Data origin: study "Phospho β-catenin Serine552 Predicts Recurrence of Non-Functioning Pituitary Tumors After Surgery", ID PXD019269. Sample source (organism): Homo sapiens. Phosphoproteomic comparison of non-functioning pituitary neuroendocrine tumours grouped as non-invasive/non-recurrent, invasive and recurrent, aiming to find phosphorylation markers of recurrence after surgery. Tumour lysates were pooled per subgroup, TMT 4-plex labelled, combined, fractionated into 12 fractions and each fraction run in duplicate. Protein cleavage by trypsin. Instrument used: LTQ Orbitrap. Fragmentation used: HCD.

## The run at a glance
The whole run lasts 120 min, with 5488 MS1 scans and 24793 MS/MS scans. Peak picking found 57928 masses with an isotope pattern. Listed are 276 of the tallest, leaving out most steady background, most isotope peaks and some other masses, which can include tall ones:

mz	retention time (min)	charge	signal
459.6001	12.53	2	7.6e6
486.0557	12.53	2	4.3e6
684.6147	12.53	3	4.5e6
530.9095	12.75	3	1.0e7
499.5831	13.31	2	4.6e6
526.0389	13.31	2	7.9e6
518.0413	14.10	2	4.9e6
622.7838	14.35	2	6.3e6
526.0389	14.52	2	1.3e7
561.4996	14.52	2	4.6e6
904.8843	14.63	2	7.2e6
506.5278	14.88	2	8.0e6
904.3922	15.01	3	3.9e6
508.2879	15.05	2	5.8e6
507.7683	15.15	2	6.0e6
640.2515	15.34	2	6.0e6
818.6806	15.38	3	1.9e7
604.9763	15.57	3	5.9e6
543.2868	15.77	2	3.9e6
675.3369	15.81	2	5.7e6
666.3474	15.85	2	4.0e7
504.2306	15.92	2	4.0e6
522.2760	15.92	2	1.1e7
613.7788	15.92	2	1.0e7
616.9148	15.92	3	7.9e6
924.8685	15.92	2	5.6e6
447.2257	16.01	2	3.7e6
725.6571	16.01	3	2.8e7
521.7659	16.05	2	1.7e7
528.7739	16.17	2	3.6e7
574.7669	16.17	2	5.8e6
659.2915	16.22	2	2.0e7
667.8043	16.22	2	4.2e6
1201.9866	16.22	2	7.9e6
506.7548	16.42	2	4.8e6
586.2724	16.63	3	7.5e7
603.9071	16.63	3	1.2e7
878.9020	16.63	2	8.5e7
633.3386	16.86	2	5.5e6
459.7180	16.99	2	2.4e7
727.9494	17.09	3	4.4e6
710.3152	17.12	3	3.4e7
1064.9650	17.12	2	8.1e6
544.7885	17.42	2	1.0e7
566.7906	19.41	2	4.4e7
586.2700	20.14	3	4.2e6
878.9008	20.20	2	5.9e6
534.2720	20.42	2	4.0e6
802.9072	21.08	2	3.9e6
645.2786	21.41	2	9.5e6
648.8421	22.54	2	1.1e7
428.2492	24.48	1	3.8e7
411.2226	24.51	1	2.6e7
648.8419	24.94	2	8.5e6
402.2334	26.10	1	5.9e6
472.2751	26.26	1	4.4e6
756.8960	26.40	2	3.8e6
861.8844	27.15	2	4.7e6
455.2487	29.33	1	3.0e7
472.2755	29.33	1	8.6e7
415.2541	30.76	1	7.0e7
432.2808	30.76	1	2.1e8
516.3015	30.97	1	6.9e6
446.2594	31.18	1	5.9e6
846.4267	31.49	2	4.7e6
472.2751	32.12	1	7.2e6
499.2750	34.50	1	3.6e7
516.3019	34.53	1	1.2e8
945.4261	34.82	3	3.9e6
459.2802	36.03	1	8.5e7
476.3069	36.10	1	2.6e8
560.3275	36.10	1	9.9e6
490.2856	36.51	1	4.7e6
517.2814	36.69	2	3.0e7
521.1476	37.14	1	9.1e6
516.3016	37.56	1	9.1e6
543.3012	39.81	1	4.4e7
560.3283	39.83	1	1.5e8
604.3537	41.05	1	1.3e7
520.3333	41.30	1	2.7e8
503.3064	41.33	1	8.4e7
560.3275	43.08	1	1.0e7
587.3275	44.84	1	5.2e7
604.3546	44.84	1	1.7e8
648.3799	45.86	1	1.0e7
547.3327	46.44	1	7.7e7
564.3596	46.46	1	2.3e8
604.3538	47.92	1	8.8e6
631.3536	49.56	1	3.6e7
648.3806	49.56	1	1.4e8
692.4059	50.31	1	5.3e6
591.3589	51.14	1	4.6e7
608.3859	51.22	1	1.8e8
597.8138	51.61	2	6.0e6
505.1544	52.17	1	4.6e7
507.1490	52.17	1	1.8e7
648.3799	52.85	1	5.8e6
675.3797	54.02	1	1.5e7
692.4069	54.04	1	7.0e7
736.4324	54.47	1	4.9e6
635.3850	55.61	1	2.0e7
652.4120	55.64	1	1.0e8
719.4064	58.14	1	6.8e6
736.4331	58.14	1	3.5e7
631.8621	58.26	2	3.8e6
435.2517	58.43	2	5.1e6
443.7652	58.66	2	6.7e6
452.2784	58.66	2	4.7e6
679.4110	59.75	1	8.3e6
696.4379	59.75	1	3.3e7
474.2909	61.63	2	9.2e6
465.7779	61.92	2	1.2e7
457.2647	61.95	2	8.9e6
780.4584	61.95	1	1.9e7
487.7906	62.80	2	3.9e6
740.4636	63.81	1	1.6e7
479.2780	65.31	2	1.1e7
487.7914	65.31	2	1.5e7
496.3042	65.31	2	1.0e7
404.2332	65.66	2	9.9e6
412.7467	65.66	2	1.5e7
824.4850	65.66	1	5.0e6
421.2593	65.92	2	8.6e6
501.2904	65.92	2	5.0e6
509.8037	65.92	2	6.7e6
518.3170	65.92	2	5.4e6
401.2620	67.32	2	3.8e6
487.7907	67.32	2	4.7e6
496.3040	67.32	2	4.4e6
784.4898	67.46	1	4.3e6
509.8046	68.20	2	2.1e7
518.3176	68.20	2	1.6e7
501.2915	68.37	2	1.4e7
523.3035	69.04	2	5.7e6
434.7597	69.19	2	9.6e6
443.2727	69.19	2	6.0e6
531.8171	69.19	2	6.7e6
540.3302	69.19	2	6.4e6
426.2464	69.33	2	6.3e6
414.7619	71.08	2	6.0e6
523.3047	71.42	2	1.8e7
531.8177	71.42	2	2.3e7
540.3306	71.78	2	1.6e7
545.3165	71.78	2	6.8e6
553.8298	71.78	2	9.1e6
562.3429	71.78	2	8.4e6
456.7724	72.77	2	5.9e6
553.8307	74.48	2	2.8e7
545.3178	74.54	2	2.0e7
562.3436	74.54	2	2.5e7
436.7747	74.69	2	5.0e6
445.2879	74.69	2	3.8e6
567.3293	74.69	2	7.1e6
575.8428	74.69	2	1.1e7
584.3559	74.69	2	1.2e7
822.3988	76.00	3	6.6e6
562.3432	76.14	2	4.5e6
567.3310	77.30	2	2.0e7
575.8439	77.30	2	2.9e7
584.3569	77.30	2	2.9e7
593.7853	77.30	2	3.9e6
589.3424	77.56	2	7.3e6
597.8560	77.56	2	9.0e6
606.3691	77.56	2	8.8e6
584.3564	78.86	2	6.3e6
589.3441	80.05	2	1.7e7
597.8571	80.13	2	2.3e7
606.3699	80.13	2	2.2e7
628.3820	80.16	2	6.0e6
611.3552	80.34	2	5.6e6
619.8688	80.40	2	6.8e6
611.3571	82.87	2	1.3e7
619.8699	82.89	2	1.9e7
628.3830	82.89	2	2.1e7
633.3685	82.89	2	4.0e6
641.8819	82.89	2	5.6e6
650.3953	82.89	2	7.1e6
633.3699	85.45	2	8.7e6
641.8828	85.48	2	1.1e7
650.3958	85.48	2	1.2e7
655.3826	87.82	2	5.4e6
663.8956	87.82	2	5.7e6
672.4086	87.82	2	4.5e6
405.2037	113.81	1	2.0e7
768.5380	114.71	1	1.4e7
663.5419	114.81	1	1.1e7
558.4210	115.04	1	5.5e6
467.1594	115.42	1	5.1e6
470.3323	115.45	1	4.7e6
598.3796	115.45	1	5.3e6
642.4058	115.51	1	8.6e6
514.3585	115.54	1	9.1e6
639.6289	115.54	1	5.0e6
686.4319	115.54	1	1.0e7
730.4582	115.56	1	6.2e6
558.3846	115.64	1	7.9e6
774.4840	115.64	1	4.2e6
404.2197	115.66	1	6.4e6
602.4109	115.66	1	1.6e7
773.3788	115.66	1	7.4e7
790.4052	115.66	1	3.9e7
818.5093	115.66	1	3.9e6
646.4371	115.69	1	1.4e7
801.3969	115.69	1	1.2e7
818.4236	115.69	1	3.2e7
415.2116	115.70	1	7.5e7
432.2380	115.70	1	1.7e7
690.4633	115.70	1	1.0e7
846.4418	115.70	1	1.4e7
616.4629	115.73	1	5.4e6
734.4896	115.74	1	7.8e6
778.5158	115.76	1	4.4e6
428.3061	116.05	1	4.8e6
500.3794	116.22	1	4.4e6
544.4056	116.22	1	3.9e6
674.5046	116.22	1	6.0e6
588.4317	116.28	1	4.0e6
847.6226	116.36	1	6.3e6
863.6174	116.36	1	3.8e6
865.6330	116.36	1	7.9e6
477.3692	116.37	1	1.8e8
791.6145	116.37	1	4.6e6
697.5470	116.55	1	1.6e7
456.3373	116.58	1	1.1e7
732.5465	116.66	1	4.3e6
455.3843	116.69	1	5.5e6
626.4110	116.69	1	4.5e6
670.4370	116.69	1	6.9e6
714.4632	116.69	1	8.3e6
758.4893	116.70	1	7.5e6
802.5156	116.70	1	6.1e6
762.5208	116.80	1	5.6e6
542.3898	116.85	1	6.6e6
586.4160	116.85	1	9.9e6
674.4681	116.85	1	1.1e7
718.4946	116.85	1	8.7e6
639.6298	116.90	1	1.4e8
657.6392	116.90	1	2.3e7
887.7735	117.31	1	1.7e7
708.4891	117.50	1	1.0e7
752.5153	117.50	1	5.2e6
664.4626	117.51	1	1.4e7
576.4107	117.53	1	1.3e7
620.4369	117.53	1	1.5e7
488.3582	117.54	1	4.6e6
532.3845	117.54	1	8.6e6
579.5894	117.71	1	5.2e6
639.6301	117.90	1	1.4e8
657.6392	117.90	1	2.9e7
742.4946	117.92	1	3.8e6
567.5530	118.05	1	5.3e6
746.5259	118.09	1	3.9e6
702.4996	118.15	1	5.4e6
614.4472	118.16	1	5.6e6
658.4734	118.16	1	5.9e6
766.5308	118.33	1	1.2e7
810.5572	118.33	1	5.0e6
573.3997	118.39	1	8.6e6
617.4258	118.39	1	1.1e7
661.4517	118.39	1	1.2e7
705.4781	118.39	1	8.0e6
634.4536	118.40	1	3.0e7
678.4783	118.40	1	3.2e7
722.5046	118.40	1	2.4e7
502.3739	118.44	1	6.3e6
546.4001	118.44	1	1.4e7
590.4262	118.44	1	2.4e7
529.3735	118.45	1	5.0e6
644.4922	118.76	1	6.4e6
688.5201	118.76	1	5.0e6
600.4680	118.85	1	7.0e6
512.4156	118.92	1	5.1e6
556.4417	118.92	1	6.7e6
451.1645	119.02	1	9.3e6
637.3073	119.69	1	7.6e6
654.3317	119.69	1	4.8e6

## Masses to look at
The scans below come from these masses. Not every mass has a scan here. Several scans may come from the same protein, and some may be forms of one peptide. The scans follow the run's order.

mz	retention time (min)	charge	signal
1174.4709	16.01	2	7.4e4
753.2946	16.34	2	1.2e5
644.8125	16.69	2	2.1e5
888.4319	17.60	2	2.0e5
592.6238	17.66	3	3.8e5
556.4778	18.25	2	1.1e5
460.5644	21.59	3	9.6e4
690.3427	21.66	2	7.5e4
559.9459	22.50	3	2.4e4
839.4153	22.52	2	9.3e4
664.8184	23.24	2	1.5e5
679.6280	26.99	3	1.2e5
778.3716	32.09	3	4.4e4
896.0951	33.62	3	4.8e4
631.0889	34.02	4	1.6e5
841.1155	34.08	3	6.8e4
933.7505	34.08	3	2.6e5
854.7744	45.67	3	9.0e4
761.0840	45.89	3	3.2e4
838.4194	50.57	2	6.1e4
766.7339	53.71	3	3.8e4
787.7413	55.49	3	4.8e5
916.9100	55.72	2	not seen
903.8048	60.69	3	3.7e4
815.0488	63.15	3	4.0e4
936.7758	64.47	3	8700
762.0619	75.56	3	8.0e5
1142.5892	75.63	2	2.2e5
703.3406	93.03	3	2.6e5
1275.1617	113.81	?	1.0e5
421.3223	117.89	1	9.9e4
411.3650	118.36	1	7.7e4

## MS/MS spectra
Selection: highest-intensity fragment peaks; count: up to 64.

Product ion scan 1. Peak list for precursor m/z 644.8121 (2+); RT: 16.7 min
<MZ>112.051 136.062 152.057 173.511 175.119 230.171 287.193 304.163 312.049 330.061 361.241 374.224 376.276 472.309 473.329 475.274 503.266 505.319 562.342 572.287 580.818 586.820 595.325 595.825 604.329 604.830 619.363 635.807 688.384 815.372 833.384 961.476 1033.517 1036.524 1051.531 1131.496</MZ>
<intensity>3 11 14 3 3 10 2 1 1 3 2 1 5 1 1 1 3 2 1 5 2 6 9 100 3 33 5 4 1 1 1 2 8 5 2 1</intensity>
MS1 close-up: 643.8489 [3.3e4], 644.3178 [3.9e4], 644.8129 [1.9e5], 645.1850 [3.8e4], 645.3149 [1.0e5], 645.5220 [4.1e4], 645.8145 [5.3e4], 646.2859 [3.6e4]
Matched peaks:
| m/z | ion |
|---|---|
| 376.276 | y1 |
| 505.319 | y2 |
| 562.342 | y3 |
| 619.363 | y4 |
| 287.193 | b1 |
| 374.224 | b2 |
| 503.266 | b3 |
| 688.384 | y5-98 |
| 572.287 | b4-98 |
| 815.372 | b7-98 |
| 475.274 | a3 |
| 595.825 | prec-98^2 |
| 635.807 | prec-18^2 |
| 230.171 | tag ion |
Leading candidate: (+229.16)-GSES(+79.97)GGEK(+229.16) - firm, 99%

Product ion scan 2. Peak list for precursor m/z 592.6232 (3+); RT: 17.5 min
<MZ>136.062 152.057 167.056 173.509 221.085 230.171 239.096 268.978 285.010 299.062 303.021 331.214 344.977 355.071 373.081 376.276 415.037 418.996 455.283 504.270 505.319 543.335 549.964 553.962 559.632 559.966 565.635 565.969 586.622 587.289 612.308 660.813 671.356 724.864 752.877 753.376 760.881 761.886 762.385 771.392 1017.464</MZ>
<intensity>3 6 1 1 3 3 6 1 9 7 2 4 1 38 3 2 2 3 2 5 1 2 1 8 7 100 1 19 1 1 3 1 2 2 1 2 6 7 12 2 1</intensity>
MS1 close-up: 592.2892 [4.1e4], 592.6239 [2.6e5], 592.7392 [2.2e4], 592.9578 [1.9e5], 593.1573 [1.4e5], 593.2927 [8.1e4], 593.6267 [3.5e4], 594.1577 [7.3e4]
Matched peaks:
| m/z | ion |
|---|---|
| 376.276 | y1 |
| 505.319 | y2 |
| 331.214 | y3^2 |
| 504.270 | y7^2 |
| 612.308 | y9^2 |
| 455.283 | b3-98 |
| 671.356 | b5-98 |
| 1017.464 | b9-98 |
| 587.289 | b10-98^2 |
| 559.966 | prec-98^3 |
| 586.622 | prec-18^3 |
| 230.171 | tag ion |
Leading candidate: (+229.16)-GVS(+79.97)SESSGDREK(+229.16) - good, 85%

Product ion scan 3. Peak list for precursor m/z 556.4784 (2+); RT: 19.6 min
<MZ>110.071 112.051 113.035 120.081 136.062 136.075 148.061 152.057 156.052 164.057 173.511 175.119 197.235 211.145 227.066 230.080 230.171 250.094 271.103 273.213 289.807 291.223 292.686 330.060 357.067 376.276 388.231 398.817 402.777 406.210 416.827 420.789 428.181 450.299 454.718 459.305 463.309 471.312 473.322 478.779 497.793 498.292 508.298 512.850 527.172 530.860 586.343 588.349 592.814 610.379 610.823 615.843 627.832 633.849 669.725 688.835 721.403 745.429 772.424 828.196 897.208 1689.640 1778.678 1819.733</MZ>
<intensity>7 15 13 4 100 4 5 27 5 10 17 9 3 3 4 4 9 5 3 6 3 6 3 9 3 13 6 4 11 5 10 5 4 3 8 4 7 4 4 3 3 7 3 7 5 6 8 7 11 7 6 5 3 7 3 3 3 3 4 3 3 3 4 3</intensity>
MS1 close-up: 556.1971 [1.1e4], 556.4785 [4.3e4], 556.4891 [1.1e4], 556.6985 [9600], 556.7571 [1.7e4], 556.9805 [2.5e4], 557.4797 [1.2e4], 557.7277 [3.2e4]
Matched peaks: none
Leading candidate: unidentified

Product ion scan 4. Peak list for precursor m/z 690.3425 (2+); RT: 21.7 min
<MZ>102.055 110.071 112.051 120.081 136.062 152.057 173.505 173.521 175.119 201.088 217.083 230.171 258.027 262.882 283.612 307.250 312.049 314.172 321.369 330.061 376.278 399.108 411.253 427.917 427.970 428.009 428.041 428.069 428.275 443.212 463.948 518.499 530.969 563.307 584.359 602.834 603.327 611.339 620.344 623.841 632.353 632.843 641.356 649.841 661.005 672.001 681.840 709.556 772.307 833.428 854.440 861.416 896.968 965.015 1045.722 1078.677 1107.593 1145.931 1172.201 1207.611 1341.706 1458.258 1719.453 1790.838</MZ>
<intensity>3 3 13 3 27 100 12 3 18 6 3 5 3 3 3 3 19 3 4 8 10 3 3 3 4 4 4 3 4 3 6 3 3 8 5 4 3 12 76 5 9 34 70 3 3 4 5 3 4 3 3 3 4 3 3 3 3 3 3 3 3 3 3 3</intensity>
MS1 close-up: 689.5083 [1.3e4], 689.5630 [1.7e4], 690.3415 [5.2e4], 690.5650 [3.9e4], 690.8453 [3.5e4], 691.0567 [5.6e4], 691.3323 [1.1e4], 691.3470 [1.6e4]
Matched peaks:
| m/z | ion |
|---|---|
| 175.119 | y1 |
| 428.275 | y3 |
| 201.088 | b2 |
| 314.172 | b3 |
| 443.212 | b4 |
| 411.253 | y3-17 |
| 854.440 | b8-98 |
| 1107.593 | b10-98 |
| 641.356 | prec-98^2 |
| 681.840 | prec-17^2 |
| 102.055 | imm. E |
Leading candidate: (+42.01)-ASLEVSRS(+79.97)PRR - good, 90%; (+42.01)-ASLEVS(+79.97)RSPRR - speculative, 5%
Same sequence; the site is what is uncertain.

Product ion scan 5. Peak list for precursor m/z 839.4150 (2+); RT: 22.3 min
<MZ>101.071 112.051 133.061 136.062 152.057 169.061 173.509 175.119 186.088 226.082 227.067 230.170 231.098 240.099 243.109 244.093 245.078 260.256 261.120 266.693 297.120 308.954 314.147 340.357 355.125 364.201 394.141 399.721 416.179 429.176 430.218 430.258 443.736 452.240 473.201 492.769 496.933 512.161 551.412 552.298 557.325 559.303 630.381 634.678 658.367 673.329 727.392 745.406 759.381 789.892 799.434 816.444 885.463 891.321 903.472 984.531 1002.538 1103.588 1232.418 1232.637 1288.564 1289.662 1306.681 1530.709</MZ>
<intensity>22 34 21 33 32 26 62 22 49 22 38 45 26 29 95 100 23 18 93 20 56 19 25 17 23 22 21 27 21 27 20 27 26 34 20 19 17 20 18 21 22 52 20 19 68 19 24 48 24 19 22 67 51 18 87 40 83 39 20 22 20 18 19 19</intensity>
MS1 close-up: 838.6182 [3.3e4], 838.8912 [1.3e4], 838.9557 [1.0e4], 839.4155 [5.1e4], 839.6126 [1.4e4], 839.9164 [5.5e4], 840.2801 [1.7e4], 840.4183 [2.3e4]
Matched peaks:
| m/z | ion |
|---|---|
| 133.061 | y1 |
| 261.120 | y2 |
| 559.303 | b4 |
| 658.367 | b5 |
| 745.406 | b6 |
| 816.444 | b7 |
| 903.472 | b8 |
| 1002.538 | b9 |
| 1103.588 | b10 |
| 1232.637 | b11 |
| 1289.662 | b12 |
| 243.109 | y2-18 |
| 244.093 | y2-17 |
| 429.176 | y4-17 |
| 727.392 | b6-18 |
| 885.463 | b8-18 |
| 984.531 | b9-18 |
| 630.381 | a5 |
| 314.147 | int GQQ |
| 416.179 | int TEGQ |
| 101.071 | imm. Q |
| 230.170 | tag ion |
Leading candidate: (+229.16)-GQGSVSASVTEGQQN - firm, 99%

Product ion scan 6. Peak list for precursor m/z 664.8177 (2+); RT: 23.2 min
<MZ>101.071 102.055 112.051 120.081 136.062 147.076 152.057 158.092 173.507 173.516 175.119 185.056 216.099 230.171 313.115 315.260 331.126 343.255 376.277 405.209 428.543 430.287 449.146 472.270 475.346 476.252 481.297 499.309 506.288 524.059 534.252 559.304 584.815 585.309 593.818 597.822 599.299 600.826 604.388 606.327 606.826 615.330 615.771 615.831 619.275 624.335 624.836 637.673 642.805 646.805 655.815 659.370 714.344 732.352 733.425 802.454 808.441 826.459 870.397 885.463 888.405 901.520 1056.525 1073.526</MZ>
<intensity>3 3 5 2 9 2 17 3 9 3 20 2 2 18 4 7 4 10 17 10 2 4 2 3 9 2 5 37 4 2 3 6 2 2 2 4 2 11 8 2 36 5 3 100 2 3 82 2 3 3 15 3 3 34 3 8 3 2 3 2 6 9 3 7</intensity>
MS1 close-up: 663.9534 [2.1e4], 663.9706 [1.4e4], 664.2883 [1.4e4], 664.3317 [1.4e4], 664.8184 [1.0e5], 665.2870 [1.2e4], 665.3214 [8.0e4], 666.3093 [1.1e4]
Matched peaks:
| m/z | ion |
|---|---|
| 175.119 | y1 |
| 405.209 | y3 |
| 534.252 | y4 |
| 732.352 | y6 |
| 343.255 | b1 |
| 430.287 | b2 |
| 158.092 | y1-17 |
| 714.344 | y6-18 |
| 888.405 | y8-98 |
| 499.309 | b3-98 |
| 826.459 | b6-98 |
| 315.260 | a1 |
| 615.831 | prec-98^2 |
| 655.815 | prec-18^2 |
| 102.055 | imm. E |
| 230.171 | tag ion |
Leading candidate: (+229.16)-ISS(+79.97)PTETER - firm, 99%

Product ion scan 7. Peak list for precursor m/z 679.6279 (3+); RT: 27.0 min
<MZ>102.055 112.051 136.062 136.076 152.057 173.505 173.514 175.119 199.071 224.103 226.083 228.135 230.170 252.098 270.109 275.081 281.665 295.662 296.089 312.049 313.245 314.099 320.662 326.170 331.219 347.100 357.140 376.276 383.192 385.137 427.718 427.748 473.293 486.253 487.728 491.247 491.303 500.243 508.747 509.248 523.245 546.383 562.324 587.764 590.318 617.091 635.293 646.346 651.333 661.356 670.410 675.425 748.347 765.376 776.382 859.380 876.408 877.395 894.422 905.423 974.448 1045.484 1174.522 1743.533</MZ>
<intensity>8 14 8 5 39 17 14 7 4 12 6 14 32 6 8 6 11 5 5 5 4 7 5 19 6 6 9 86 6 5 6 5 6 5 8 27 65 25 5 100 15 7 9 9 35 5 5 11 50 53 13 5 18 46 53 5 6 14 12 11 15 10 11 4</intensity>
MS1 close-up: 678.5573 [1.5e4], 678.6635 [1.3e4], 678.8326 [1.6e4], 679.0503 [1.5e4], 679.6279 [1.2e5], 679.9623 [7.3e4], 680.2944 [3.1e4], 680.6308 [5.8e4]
Matched peaks:
| m/z | ion |
|---|---|
| 376.276 | y1 |
| 491.303 | y2 |
| 651.333 | y3 |
| 326.170 | y3^2 |
| 765.376 | y4 |
| 383.192 | y4^2 |
| 894.422 | y5 |
| 331.219 | b1 |
| 491.247 | b2 |
| 590.318 | b3 |
| 661.356 | b4 |
| 776.382 | b5 |
| 905.423 | b6 |
| 473.293 | y2-18 |
| 748.347 | y4-17 |
| 876.408 | y5-18 |
| 877.395 | y5-17 |
| 974.448 | b7-98 |
| 1045.484 | b8-98 |
| 1174.522 | b9-98 |
| 562.324 | a3 |
| 275.081 | int NC(+57.02) |
| 102.055 | imm. E |
| 230.170 | tag ion |
Leading candidate: (+229.16)-TC(+57.02)VADES(+79.97)AENC(+57.02)DK(+229.16) - firm, 99%

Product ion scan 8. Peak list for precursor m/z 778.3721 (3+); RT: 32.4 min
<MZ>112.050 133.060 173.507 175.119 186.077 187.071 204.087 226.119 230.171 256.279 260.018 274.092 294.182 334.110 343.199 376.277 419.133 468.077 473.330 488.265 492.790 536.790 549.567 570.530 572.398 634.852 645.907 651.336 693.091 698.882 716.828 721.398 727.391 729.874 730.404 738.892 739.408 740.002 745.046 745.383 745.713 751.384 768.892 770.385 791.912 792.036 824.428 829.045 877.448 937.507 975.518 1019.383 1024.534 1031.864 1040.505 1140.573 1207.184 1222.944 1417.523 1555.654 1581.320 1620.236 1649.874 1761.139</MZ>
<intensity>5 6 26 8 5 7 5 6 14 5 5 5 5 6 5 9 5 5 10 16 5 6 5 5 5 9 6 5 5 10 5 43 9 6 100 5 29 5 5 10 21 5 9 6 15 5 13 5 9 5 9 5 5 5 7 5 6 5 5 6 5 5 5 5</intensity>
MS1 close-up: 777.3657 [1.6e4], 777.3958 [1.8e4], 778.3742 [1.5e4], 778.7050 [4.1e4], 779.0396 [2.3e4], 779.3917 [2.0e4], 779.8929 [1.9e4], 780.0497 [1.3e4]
Matched peaks:
| m/z | ion |
|---|---|
| 133.060 | y1 |
| 975.518 | b6 |
| 488.265 | b6^2 |
| 536.790 | b7^2 |
| 634.852 | b9^2 |
| 698.882 | b10^2 |
| 727.391 | b11^2 |
| 791.912 | b12^2 |
| 230.171 | tag ion |
Leading candidate: (+229.16)-RPQYSNPPVQGEVM(+15.99)EGADN - good, 85%

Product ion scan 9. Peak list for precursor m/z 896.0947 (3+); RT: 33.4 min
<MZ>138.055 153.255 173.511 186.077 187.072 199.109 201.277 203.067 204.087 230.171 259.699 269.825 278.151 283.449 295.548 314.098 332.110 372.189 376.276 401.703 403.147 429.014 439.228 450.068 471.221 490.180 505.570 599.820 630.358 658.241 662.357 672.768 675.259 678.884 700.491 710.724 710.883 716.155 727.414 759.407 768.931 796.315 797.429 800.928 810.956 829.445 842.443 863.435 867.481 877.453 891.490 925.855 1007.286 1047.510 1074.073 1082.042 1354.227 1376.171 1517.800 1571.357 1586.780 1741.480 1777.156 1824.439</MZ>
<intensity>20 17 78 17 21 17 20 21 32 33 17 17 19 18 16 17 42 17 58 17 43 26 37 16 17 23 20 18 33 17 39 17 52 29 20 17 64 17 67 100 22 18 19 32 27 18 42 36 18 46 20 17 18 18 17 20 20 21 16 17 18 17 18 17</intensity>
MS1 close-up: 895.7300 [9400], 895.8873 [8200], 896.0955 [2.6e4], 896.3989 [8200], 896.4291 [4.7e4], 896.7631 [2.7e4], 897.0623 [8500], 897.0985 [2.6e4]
Matched peaks:
| m/z | ion |
|---|---|
| 662.357 | y9^2 |
| 710.883 | y10^2 |
| 1517.800 | y11 |
| 759.407 | y11^2 |
| 332.110 | b3 |
| 403.147 | b4 |
| 490.180 | b5 |
| 675.259 | b7 |
| 630.358 | y9-64^2 |
| 678.884 | y10-64^2 |
| 727.414 | y11-64^2 |
| 800.928 | y12-98^2 |
| 314.098 | b3-18 |
| 863.435 | prec-98^3 |
| 372.189 | int SQGV |
| 230.171 | tag ion |
Leading candidate: (+42.01)-SSDASQGVITT(+79.97)PPPPSM(+15.99)PHK(+229.16)ER - good, 90%

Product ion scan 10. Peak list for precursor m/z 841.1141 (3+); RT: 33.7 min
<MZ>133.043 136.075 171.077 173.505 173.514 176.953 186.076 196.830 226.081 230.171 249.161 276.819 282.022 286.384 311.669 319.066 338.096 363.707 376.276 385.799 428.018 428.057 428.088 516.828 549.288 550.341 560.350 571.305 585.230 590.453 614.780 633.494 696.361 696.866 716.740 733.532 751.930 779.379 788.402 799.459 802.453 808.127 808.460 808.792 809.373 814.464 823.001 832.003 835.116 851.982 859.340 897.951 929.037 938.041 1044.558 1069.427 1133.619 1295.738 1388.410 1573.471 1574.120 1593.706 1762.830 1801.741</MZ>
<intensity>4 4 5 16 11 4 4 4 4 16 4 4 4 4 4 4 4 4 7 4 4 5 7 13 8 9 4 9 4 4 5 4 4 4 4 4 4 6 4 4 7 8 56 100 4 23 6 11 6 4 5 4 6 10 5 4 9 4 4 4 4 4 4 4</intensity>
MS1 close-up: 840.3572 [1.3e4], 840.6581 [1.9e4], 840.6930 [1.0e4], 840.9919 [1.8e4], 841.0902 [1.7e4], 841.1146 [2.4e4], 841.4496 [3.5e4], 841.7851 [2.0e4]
Matched peaks:
| m/z | ion |
|---|---|
| 376.276 | y1 |
| 733.532 | y2 |
| 516.828 | y5^2 |
| 560.350 | y6^2 |
| 832.003 | y9^2 |
| 938.041 | y11^2 |
| 859.340 | b5 |
| 823.001 | y9-18^2 |
| 929.037 | y11-18^2 |
| 549.288 | b3-98 |
| 696.361 | b9-98^2 |
| 788.402 | b11-98^2 |
| 808.460 | prec-98^3 |
| 835.116 | prec-18^3 |
| 136.075 | imm. Y |
| 230.171 | tag ion |
| 696.866 | b9-98^2 13C |
| 808.792 | prec-98^3 13C |
Leading candidate: (+229.16)-SYS(+79.97)PDGK(+229.16)ESPSDK(+229.16)K(+229.16) - fair, 70%; (+229.16)-SYSPDGK(+229.16)ES(+79.97)PSDK(+229.16)K(+229.16) - speculative, 15%; (+229.16)-S(+79.97)YSPDGK(+229.16)ESPSDK(+229.16)K(+229.16) - speculative, 10%
Same sequence; the site is what is uncertain.

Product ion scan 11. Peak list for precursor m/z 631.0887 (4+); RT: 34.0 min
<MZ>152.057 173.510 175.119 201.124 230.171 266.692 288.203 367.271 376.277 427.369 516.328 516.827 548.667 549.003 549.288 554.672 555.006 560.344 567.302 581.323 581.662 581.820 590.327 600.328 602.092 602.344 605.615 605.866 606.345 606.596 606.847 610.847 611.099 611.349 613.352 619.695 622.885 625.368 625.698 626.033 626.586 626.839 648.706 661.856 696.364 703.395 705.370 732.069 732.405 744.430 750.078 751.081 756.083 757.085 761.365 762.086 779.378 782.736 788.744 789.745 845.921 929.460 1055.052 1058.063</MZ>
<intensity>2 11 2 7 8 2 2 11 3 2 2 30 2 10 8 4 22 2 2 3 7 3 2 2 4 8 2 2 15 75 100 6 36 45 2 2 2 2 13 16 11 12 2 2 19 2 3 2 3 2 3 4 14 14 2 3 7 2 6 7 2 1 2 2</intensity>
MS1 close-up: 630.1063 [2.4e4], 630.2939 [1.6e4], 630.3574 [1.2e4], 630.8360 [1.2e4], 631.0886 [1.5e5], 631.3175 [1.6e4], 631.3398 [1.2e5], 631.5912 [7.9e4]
Matched peaks:
| m/z | ion |
|---|---|
| 376.277 | y1 |
| 367.271 | y2^2 |
| 516.827 | y5^2 |
| 600.328 | y6^2 |
| 581.662 | y9^3 |
| 567.302 | b3 |
| 779.378 | b5 |
| 661.856 | b8^2 |
| 549.288 | b3-18 |
| 761.365 | b5-18 |
| 696.364 | b9-98^2 |
| 845.921 | b12-98^2 |
| 606.596 | prec-98^4 |
| 626.586 | prec-18^4 |
| 626.839 | prec-17^4 |
| 230.171 | tag ion |
| 606.847 | prec-98^4 13C |
Leading candidate: (+229.16)-SYSPDGK(+229.16)ES(+79.97)PSDK(+229.16)K(+229.16) - good, 90%

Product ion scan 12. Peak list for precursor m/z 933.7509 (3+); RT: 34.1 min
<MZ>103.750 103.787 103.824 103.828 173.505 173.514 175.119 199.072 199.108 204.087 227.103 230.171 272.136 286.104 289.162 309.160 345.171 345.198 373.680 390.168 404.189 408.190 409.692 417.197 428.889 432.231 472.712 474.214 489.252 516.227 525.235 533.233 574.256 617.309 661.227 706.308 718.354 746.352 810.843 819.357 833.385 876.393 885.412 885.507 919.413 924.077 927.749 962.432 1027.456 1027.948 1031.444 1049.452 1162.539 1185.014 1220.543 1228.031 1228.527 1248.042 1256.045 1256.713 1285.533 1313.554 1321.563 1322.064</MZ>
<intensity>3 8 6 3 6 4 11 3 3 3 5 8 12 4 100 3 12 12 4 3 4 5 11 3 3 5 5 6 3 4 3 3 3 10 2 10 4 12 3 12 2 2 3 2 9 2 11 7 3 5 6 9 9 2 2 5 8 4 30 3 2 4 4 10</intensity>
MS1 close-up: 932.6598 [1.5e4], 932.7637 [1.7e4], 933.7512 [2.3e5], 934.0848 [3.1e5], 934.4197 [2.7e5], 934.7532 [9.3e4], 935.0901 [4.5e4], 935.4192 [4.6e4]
Matched peaks:
| m/z | ion |
|---|---|
| 175.119 | y1 |
| 289.162 | y2 |
| 404.189 | y3 |
| 533.233 | y4 |
| 345.171 | y5^2 |
| 409.692 | y6^2 |
| 474.214 | y7^2 |
| 574.256 | y9^2 |
| 706.308 | y11^2 |
| 819.357 | y13^2 |
| 919.413 | y15^2 |
| 1027.456 | y17^2 |
| 1228.031 | y21^2 |
| 345.198 | b1 |
| 432.231 | b2 |
| 489.252 | b3 |
| 617.309 | b4 |
| 746.352 | b5 |
| 833.385 | b6 |
| 962.432 | b7 |
| 1049.452 | b8 |
| 1162.539 | b9 |
| 1256.045 | b20^2 |
| 272.136 | y2-17 |
| 810.843 | y13-17^2 |
| 1031.444 | b8-18 |
| 718.354 | a5 |
| 927.749 | prec-18^3 |
| 199.108 | int PE-28 |
| 227.103 | int PE |
| 390.168 | int PEY |
| 417.197 | int SESI |
| 230.171 | tag ion |
| 1228.527 | y21^2 13C |
Leading candidate: (+229.16)-DSGQESESIPEYTAEEEREDNR - firm, 99%

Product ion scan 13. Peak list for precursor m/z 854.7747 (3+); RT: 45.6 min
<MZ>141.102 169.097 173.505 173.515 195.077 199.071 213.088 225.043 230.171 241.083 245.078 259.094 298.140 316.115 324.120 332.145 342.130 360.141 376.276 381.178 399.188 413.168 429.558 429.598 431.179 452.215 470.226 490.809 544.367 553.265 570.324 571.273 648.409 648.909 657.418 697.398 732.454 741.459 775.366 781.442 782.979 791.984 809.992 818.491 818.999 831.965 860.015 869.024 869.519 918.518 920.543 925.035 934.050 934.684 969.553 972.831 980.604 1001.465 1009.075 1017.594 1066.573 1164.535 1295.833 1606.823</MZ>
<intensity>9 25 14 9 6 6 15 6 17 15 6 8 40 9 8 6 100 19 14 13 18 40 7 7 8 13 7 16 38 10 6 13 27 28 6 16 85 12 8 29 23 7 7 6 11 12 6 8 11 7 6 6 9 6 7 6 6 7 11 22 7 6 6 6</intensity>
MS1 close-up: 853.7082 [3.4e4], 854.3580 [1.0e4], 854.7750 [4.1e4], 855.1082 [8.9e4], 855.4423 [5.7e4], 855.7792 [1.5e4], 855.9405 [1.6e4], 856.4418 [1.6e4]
Matched peaks:
| m/z | ion |
|---|---|
| 376.276 | y1 |
| 544.367 | y3 |
| 697.398 | y8^2 |
| 781.442 | y10^2 |
| 831.965 | y11^2 |
| 1066.573 | y16^2 |
| 259.094 | b2 |
| 360.141 | b3 |
| 431.179 | b4 |
| 648.409 | y8-98^2 |
| 732.454 | y10-98^2 |
| 782.979 | y11-98^2 |
| 818.491 | y12-98^2 |
| 869.024 | y13-98^2 |
| 1017.594 | y16-98^2 |
| 241.083 | b2-18 |
| 342.130 | b3-18 |
| 413.168 | b4-18 |
| 1001.465 | b17-17^2 |
| 332.145 | a3 |
| 141.102 | int AP-28 |
| 169.097 | int AP |
| 298.140 | int PAE |
| 399.188 | int ETAP |
| 470.226 | int PAETA |
| 571.273 | int PAETAT |
| 230.171 | tag ion |
| 648.909 | y8-98^2 13C |
| 818.999 | y12-98^2 13C |
| 869.519 | y13-98^2 13C |
Leading candidate: (+42.01)-SETAPAETATPAPVEK(+229.16)S(+79.97)PAK(+229.16) - firm, 99%

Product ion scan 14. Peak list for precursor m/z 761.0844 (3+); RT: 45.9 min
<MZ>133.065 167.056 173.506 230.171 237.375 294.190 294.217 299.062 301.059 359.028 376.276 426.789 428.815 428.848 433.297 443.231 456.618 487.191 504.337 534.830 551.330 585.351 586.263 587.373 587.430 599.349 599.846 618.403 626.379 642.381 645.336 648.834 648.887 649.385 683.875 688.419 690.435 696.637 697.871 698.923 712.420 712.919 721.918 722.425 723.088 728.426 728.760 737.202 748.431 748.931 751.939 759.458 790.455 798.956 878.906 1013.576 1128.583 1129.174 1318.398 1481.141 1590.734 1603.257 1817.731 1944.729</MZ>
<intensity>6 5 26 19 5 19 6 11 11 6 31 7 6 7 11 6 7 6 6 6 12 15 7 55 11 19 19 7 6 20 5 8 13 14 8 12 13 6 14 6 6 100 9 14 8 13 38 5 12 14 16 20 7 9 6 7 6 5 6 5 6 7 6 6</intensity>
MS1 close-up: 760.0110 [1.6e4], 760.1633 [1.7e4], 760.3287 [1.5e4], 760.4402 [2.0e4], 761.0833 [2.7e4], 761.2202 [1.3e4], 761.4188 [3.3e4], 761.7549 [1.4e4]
Matched peaks:
| m/z | ion |
|---|---|
| 376.276 | y1 |
| 587.373 | y3 |
| 294.190 | y3^2 |
| 688.419 | y4 |
| 759.458 | y5 |
| 587.430 | b1 |
| 294.217 | b1^2 |
| 697.871 | b8^2 |
| 426.789 | b4-98^2 |
| 534.830 | b6-98^2 |
| 599.349 | b7-98^2 |
| 648.887 | b8-98^2 |
| 712.919 | b9-98^2 |
| 748.431 | b10-98^2 |
| 798.956 | b11-98^2 |
| 728.426 | prec-98^3 |
| 230.171 | tag ion |
| 599.846 | b7-98^2 13C |
| 649.385 | b8-98^2 13C |
| 748.931 | b10-98^2 13C |
Leading candidate: (+229.16)-K(+229.16)PS(+79.97)VSEEVQATPNK(+229.16) - good, 90%; (+229.16)-K(+229.16)PSVS(+79.97)EEVQATPNK(+229.16) - speculative, 10%
Same sequence; the site is what is uncertain.

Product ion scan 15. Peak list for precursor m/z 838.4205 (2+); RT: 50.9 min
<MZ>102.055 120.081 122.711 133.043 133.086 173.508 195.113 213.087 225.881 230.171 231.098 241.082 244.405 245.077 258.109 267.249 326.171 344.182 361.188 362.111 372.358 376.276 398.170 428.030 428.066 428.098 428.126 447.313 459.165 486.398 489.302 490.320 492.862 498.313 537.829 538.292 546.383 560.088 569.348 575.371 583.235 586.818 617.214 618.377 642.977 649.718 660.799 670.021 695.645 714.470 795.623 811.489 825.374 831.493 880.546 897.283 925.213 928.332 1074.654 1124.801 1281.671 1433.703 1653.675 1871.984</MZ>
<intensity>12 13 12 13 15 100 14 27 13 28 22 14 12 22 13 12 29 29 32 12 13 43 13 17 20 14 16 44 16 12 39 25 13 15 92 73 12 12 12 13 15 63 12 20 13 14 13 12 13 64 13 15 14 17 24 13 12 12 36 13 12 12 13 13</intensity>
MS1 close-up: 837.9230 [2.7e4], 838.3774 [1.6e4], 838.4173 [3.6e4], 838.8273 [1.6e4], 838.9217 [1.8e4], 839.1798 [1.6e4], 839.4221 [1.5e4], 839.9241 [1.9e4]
Matched peaks:
| m/z | ion |
|---|---|
| 376.276 | y1 |
| 447.313 | y2 |
| 546.383 | y3 |
| 714.470 | y5 |
| 538.292 | y8^2 |
| 586.818 | y9^2 |
| 231.098 | b2 |
| 344.182 | b3 |
| 880.546 | y7-98 |
| 489.302 | y8-98^2 |
| 1074.654 | y9-98 |
| 537.829 | y9-98^2 |
| 213.087 | b2-18 |
| 326.171 | b3-18 |
| 102.055 | a1 |
| 195.113 | int PP |
| 362.111 | int PPS(+79.97) |
| 459.165 | int PPPS(+79.97) |
| 133.043 | imm. C(cam) |
| 230.171 | tag ion |
Leading candidate: (+42.01)-STLC(+57.02)PPPS(+79.97)PAVAK(+229.16) - firm, 99%

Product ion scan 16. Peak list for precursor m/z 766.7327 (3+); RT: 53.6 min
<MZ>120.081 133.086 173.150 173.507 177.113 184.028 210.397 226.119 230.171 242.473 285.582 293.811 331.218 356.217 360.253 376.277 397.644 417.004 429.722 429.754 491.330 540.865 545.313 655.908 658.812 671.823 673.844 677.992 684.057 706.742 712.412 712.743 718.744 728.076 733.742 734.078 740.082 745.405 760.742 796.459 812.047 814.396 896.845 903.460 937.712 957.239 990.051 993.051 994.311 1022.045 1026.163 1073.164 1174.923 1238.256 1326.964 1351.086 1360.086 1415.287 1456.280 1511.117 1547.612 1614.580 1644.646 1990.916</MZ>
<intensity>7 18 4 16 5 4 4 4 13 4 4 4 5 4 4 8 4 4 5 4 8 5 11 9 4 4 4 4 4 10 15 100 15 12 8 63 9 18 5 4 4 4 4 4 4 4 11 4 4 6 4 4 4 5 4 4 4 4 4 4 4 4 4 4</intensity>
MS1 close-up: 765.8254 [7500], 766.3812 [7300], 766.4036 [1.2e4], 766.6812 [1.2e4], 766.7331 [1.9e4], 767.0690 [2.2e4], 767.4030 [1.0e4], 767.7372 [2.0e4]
Matched peaks:
| m/z | ion |
|---|---|
| 376.277 | y1 |
| 491.330 | y4^2 |
| 540.865 | y5^2 |
| 655.908 | y7^2 |
| 331.218 | b1 |
| 545.313 | b3 |
| 734.078 | prec-98^3 |
| 745.405 | prec-64^3 |
| 760.742 | prec-18^3 |
| 120.081 | imm. F |
| 230.171 | tag ion |
Leading candidate: (+229.16)-TVDM(+15.99)ES(+79.97)TEVFTK(+229.16)K(+229.16) - good, 95%

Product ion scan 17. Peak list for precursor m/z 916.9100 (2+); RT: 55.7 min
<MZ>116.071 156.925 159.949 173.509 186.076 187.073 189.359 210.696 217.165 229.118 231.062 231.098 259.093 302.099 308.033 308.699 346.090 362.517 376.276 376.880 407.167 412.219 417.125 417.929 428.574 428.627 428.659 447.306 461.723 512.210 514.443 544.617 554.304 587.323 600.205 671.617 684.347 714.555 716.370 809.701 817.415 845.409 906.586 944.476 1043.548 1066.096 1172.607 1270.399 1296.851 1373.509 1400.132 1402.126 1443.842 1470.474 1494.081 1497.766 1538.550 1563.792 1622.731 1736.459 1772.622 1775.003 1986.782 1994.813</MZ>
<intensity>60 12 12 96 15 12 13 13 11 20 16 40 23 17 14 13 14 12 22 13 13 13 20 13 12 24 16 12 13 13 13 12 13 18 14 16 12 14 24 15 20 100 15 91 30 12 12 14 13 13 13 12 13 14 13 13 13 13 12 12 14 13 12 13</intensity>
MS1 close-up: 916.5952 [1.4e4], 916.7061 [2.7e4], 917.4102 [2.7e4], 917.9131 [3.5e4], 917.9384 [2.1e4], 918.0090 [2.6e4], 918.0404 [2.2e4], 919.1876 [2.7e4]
Matched peaks:
| m/z | ion |
|---|---|
| 116.071 | y1 |
| 231.098 | y2 |
| 587.323 | b3 |
| 716.370 | b4 |
| 845.409 | b5 |
| 944.476 | b6 |
| 1043.548 | b7 |
| 817.415 | a5 |
| 302.099 | int ADD |
| 346.090 | int DDD |
| 417.125 | int ADDD |
Leading candidate: (+229.16)-ELDEEVVEEADDDP - firm, 99%

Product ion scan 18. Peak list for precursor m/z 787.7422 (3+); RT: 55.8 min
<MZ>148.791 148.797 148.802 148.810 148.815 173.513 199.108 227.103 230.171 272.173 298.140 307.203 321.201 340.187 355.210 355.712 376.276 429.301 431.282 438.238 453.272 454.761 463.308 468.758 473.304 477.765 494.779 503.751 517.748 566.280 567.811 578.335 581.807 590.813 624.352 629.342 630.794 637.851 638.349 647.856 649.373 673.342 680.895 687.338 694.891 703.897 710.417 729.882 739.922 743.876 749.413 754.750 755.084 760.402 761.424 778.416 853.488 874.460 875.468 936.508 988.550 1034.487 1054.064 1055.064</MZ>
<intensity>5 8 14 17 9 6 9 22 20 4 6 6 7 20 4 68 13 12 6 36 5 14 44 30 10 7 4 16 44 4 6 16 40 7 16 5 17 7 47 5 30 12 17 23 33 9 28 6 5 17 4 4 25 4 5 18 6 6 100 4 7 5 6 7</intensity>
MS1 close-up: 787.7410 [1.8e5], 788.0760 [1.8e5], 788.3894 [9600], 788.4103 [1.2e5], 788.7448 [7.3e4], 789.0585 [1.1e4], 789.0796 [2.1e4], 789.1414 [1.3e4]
Matched peaks:
| m/z | ion |
|---|---|
| 376.276 | y1 |
| 463.308 | y2 |
| 578.335 | y3 |
| 649.373 | y4 |
| 778.416 | y5 |
| 875.468 | y6 |
| 438.238 | y6^2 |
| 988.550 | y7 |
| 494.779 | y7^2 |
| 473.304 | b2 |
| 321.201 | b4^2 |
| 1034.487 | b7 |
| 517.748 | b7^2 |
| 630.794 | b9^2 |
| 687.338 | b10^2 |
| 743.876 | b11^2 |
| 760.402 | y5-18 |
| 710.417 | b5-98 |
| 355.712 | b5-98^2 |
| 936.508 | b7-98 |
| 468.758 | b7-98^2 |
| 581.807 | b9-98^2 |
| 638.349 | b10-98^2 |
| 694.891 | b11-98^2 |
| 755.084 | prec-98^3 |
| 199.108 | int PE-28 |
| 227.103 | int PE |
| 298.140 | int PEA |
| 340.187 | int PEL |
| 453.272 | int PELL |
| 566.280 | int PEPEL |
| 230.171 | tag ion |
Leading candidate: (+229.16)-SRPAS(+79.97)PEPELLPEADSK(+229.16) - firm, 99%

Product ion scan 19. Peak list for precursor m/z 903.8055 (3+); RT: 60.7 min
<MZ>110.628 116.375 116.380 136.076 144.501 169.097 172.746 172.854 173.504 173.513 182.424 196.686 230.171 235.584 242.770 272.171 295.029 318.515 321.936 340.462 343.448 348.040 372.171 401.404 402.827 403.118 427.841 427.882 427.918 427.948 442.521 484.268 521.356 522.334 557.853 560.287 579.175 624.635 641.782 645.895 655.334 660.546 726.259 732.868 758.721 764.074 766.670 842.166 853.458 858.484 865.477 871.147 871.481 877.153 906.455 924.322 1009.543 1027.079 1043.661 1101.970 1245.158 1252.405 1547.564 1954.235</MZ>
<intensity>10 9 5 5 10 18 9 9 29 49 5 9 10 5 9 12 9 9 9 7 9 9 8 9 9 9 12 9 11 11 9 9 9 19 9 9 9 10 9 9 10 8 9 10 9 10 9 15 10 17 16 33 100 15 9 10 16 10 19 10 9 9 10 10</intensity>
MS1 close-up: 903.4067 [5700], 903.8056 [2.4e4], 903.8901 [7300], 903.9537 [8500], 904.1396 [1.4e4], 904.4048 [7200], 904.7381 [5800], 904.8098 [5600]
Matched peaks:
| m/z | ion |
|---|---|
| 272.171 | y2 |
| 1043.661 | y7 |
| 522.334 | y7^2 |
| 557.853 | y8^2 |
| 858.484 | y14^2 |
| 560.287 | b3 |
| 871.147 | prec-98^3 |
| 230.171 | tag ion |
| 871.481 | prec-98^3 13C |
Leading candidate: (+229.16)-ENSPAVS(+79.97)PTTNSTAPFGLK(+229.16)PR - fair, 80%; (+229.16)-ENS(+79.97)PAVSPTTNSTAPFGLK(+229.16)PR - speculative, 5%
Same sequence; the site is what is uncertain.

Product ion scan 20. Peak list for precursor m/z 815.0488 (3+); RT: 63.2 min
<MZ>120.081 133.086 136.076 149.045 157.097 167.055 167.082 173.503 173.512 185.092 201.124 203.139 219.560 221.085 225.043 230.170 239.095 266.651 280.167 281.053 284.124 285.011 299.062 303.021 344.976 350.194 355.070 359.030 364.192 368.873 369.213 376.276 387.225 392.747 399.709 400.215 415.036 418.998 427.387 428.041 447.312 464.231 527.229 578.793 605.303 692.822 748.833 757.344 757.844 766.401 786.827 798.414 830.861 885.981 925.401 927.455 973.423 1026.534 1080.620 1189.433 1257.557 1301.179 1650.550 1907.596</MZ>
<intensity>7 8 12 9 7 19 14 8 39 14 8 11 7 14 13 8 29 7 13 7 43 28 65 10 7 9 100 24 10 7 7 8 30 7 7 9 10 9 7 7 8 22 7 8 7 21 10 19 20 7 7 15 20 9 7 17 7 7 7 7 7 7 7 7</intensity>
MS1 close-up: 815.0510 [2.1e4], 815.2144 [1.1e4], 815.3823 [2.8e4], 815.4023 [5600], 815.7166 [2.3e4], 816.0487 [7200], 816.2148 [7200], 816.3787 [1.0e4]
Matched peaks:
| m/z | ion |
|---|---|
| 203.139 | y2 |
| 387.225 | y4 |
| 364.192 | b4^2 |
| 798.414 | b5 |
| 399.709 | b5^2 |
| 927.455 | b6 |
| 464.231 | b6^2 |
| 1026.534 | b7 |
| 692.822 | b10^2 |
| 757.344 | b11^2 |
| 830.861 | b12^2 |
| 369.213 | y4-18 |
| 748.833 | b11-17^2 |
| 284.124 | int PAD |
| 230.170 | tag ion |
| 757.844 | b11^2 13C |
Leading candidate: (+229.16)-SHC(+57.02)IAEVENDEM(+15.99)PADLPSLA - good, 90%

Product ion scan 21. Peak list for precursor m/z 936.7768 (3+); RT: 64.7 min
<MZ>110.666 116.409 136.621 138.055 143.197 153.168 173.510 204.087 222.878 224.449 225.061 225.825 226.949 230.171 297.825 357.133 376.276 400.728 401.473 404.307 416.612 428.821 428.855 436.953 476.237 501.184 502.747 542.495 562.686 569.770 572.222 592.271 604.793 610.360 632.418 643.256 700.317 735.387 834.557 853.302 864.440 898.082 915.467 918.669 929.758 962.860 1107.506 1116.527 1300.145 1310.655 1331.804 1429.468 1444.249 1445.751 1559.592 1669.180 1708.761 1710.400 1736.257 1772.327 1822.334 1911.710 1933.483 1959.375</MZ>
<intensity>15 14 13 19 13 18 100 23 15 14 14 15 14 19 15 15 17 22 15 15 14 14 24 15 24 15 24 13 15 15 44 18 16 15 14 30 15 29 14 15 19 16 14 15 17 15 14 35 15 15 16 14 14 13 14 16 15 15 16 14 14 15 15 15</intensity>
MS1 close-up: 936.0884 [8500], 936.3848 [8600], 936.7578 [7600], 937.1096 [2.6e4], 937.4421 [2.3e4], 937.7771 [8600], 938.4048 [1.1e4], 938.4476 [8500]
Matched peaks:
| m/z | ion |
|---|---|
| 592.271 | y6 |
| 1116.527 | y11 |
| 735.387 | b5 |
| 864.440 | b6 |
| 700.317 | y14-17^2 |
| 230.171 | tag ion |
Leading candidate: (+229.16)-GTEFAESADAALQGDPALQDAGDSSR - tentative, 60%

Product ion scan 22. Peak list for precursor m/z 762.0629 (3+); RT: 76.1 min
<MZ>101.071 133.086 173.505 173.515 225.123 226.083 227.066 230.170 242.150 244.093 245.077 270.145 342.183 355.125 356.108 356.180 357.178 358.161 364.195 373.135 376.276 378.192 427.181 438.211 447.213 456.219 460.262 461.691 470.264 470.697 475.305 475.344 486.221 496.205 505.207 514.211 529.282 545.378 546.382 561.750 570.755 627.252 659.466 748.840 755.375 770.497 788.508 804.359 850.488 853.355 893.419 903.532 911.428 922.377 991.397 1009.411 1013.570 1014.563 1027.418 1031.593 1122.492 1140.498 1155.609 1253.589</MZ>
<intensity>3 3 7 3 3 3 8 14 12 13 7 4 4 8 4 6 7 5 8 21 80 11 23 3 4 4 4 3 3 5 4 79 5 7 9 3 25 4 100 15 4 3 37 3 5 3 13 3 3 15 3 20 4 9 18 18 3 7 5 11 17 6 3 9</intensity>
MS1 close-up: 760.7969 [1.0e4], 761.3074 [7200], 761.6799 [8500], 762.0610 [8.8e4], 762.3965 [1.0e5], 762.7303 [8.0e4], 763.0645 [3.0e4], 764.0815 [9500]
Matched peaks:
| m/z | ion |
|---|---|
| 376.276 | y1 |
| 475.344 | y2 |
| 546.382 | y3 |
| 659.466 | y4 |
| 788.508 | y5 |
| 903.532 | y6 |
| 1031.593 | y7 |
| 460.262 | b2 |
| 853.355 | b5 |
| 1027.418 | b7 |
| 1140.498 | b8 |
| 1253.589 | b9 |
| 770.497 | y5-18 |
| 1014.563 | y7-17 |
| 529.282 | b3-98 |
| 755.375 | b5-98 |
| 922.377 | b6-18 |
| 1009.411 | b7-18 |
| 1122.492 | b8-18 |
| 1155.609 | b9-98 |
| 227.066 | int DE-18 |
| 242.150 | int IQ |
| 244.093 | int QD |
| 245.077 | int DE |
| 355.125 | int QDE-18 |
| 357.178 | int IQD |
| 358.161 | int DEI |
| 373.135 | int QDE |
| 470.264 | int LIQD |
| 486.221 | int IQDE |
| 101.071 | imm. Q |
| 230.170 | tag ion |
Leading candidate: (+229.16)-ETS(+79.97)PESSLIQDEIAVK(+229.16) - firm, 98%

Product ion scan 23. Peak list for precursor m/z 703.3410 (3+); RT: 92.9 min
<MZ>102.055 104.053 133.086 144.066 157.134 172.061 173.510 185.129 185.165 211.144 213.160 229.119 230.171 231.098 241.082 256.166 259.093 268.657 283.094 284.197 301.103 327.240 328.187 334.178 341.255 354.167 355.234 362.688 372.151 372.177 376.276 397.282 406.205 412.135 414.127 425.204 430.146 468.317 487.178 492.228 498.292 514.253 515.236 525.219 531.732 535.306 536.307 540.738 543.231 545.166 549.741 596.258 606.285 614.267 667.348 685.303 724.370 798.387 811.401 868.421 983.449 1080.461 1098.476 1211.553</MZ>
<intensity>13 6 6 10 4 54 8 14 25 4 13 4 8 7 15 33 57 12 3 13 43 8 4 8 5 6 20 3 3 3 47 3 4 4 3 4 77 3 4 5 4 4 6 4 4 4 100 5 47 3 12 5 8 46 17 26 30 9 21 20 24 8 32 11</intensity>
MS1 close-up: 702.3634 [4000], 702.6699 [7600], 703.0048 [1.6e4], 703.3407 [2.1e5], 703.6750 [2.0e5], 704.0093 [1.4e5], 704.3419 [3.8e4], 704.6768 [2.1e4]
Matched peaks:
| m/z | ion |
|---|---|
| 376.276 | y1 |
| 983.449 | b6 |
| 1098.476 | b7 |
| 1211.553 | b8 |
| 1080.461 | b7-18 |
| 104.053 | imm. M |
| 230.171 | tag ion |
Leading candidate: (+229.16)-IS(+79.97)MQDVDLSLGS(+79.97)PK(+229.16) - tentative, 55%; (+229.16)-IS(+79.97)MQDVDLS(+79.97)LGSPK(+229.16) - speculative, 30%
Same sequence; the site is what is uncertain.

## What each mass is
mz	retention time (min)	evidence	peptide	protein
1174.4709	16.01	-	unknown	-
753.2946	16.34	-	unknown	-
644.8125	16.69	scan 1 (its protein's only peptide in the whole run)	(+229.16)-GSES(+79.97)GGEK(+229.16)	SALL2 (rests on one peptide)
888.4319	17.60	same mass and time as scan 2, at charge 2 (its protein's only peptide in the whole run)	(+229.16)-GVS(+79.97)SESSGDREK(+229.16)	SF3B2 (rests on one peptide)
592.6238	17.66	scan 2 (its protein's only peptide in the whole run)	(+229.16)-GVS(+79.97)SESSGDREK(+229.16)	SF3B2 (rests on one peptide)
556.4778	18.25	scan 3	unknown	-
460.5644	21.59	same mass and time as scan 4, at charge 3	(+42.01)-ASLEVSRS(+79.97)PRR (site uncertain)	DPM1
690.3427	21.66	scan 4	(+42.01)-ASLEVSRS(+79.97)PRR (site uncertain)	DPM1
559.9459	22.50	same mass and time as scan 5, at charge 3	(+229.16)-GQGSVSASVTEGQQN	SEC13
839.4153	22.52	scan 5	(+229.16)-GQGSVSASVTEGQQN	SEC13
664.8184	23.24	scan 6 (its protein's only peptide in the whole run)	(+229.16)-ISS(+79.97)PTETER	S100A11 (rests on one peptide)
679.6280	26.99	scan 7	(+229.16)-TC(+57.02)VADES(+79.97)AENC(+57.02)DK(+229.16)	ALB
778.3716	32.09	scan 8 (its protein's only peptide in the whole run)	(+229.16)-RPQYSNPPVQGEVM(+15.99)EGADN	YBX1 (rests on one peptide)
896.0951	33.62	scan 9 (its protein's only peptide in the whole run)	(+42.01)-SSDASQGVITT(+79.97)PPPPSM(+15.99)PHK(+229.16)ER	ADD3 (rests on one peptide)
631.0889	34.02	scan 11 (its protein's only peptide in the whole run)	(+229.16)-SYSPDGK(+229.16)ES(+79.97)PSDK(+229.16)K(+229.16)	MATR3 (rests on one peptide)
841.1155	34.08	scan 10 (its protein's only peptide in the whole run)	(+229.16)-SYS(+79.97)PDGK(+229.16)ESPSDK(+229.16)K(+229.16) (site uncertain)	MATR3 (rests on one peptide)
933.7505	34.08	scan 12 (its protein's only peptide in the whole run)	(+229.16)-DSGQESESIPEYTAEEEREDNR	PRUNE2 (rests on one peptide)
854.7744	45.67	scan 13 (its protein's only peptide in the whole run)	(+42.01)-SETAPAETATPAPVEK(+229.16)S(+79.97)PAK(+229.16)	H1-5 (rests on one peptide)
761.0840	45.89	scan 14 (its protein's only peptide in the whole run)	(+229.16)-K(+229.16)PS(+79.97)VSEEVQATPNK(+229.16) (site uncertain)	GPATCH8 (rests on one peptide)
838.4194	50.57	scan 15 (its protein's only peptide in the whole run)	(+42.01)-STLC(+57.02)PPPS(+79.97)PAVAK(+229.16)	C9orf72 (rests on one peptide)
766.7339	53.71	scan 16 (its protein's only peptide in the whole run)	(+229.16)-TVDM(+15.99)ES(+79.97)TEVFTK(+229.16)K(+229.16)	CSN1S2 of Bos taurus, a contaminant (rests on one peptide)
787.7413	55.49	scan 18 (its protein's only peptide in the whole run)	(+229.16)-SRPAS(+79.97)PEPELLPEADSK(+229.16)	KIF1A (rests on one peptide)
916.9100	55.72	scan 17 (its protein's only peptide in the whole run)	(+229.16)-ELDEEVVEEADDDP	IFT140 (rests on one peptide)
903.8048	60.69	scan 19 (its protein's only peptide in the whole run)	(+229.16)-ENSPAVS(+79.97)PTTNSTAPFGLK(+229.16)PR (site uncertain)	LRCH1 (rests on one peptide)
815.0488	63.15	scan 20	(+229.16)-SHC(+57.02)IAEVENDEM(+15.99)PADLPSLA	ALB
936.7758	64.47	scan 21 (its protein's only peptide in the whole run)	(+229.16)-GTEFAESADAALQGDPALQDAGDSSR (uncertain)	GYPC, if the peptide is right (rests on one peptide)
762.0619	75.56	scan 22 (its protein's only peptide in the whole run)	(+229.16)-ETS(+79.97)PESSLIQDEIAVK(+229.16)	MAP2 (rests on one peptide)
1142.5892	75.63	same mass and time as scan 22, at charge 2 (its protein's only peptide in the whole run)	(+229.16)-ETS(+79.97)PESSLIQDEIAVK(+229.16)	MAP2 (rests on one peptide)
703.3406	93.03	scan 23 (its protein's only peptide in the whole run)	(+229.16)-IS(+79.97)MQDVDLSLGS(+79.97)PK(+229.16) (site uncertain)	AHNAK (rests on one peptide)
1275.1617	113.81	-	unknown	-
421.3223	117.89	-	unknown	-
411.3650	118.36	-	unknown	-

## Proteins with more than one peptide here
- Scans 7 and 20: 2 peptides of Albumin (ALB, P02768). These scans cover residues 76-88 and 311-330 of its 609 residues.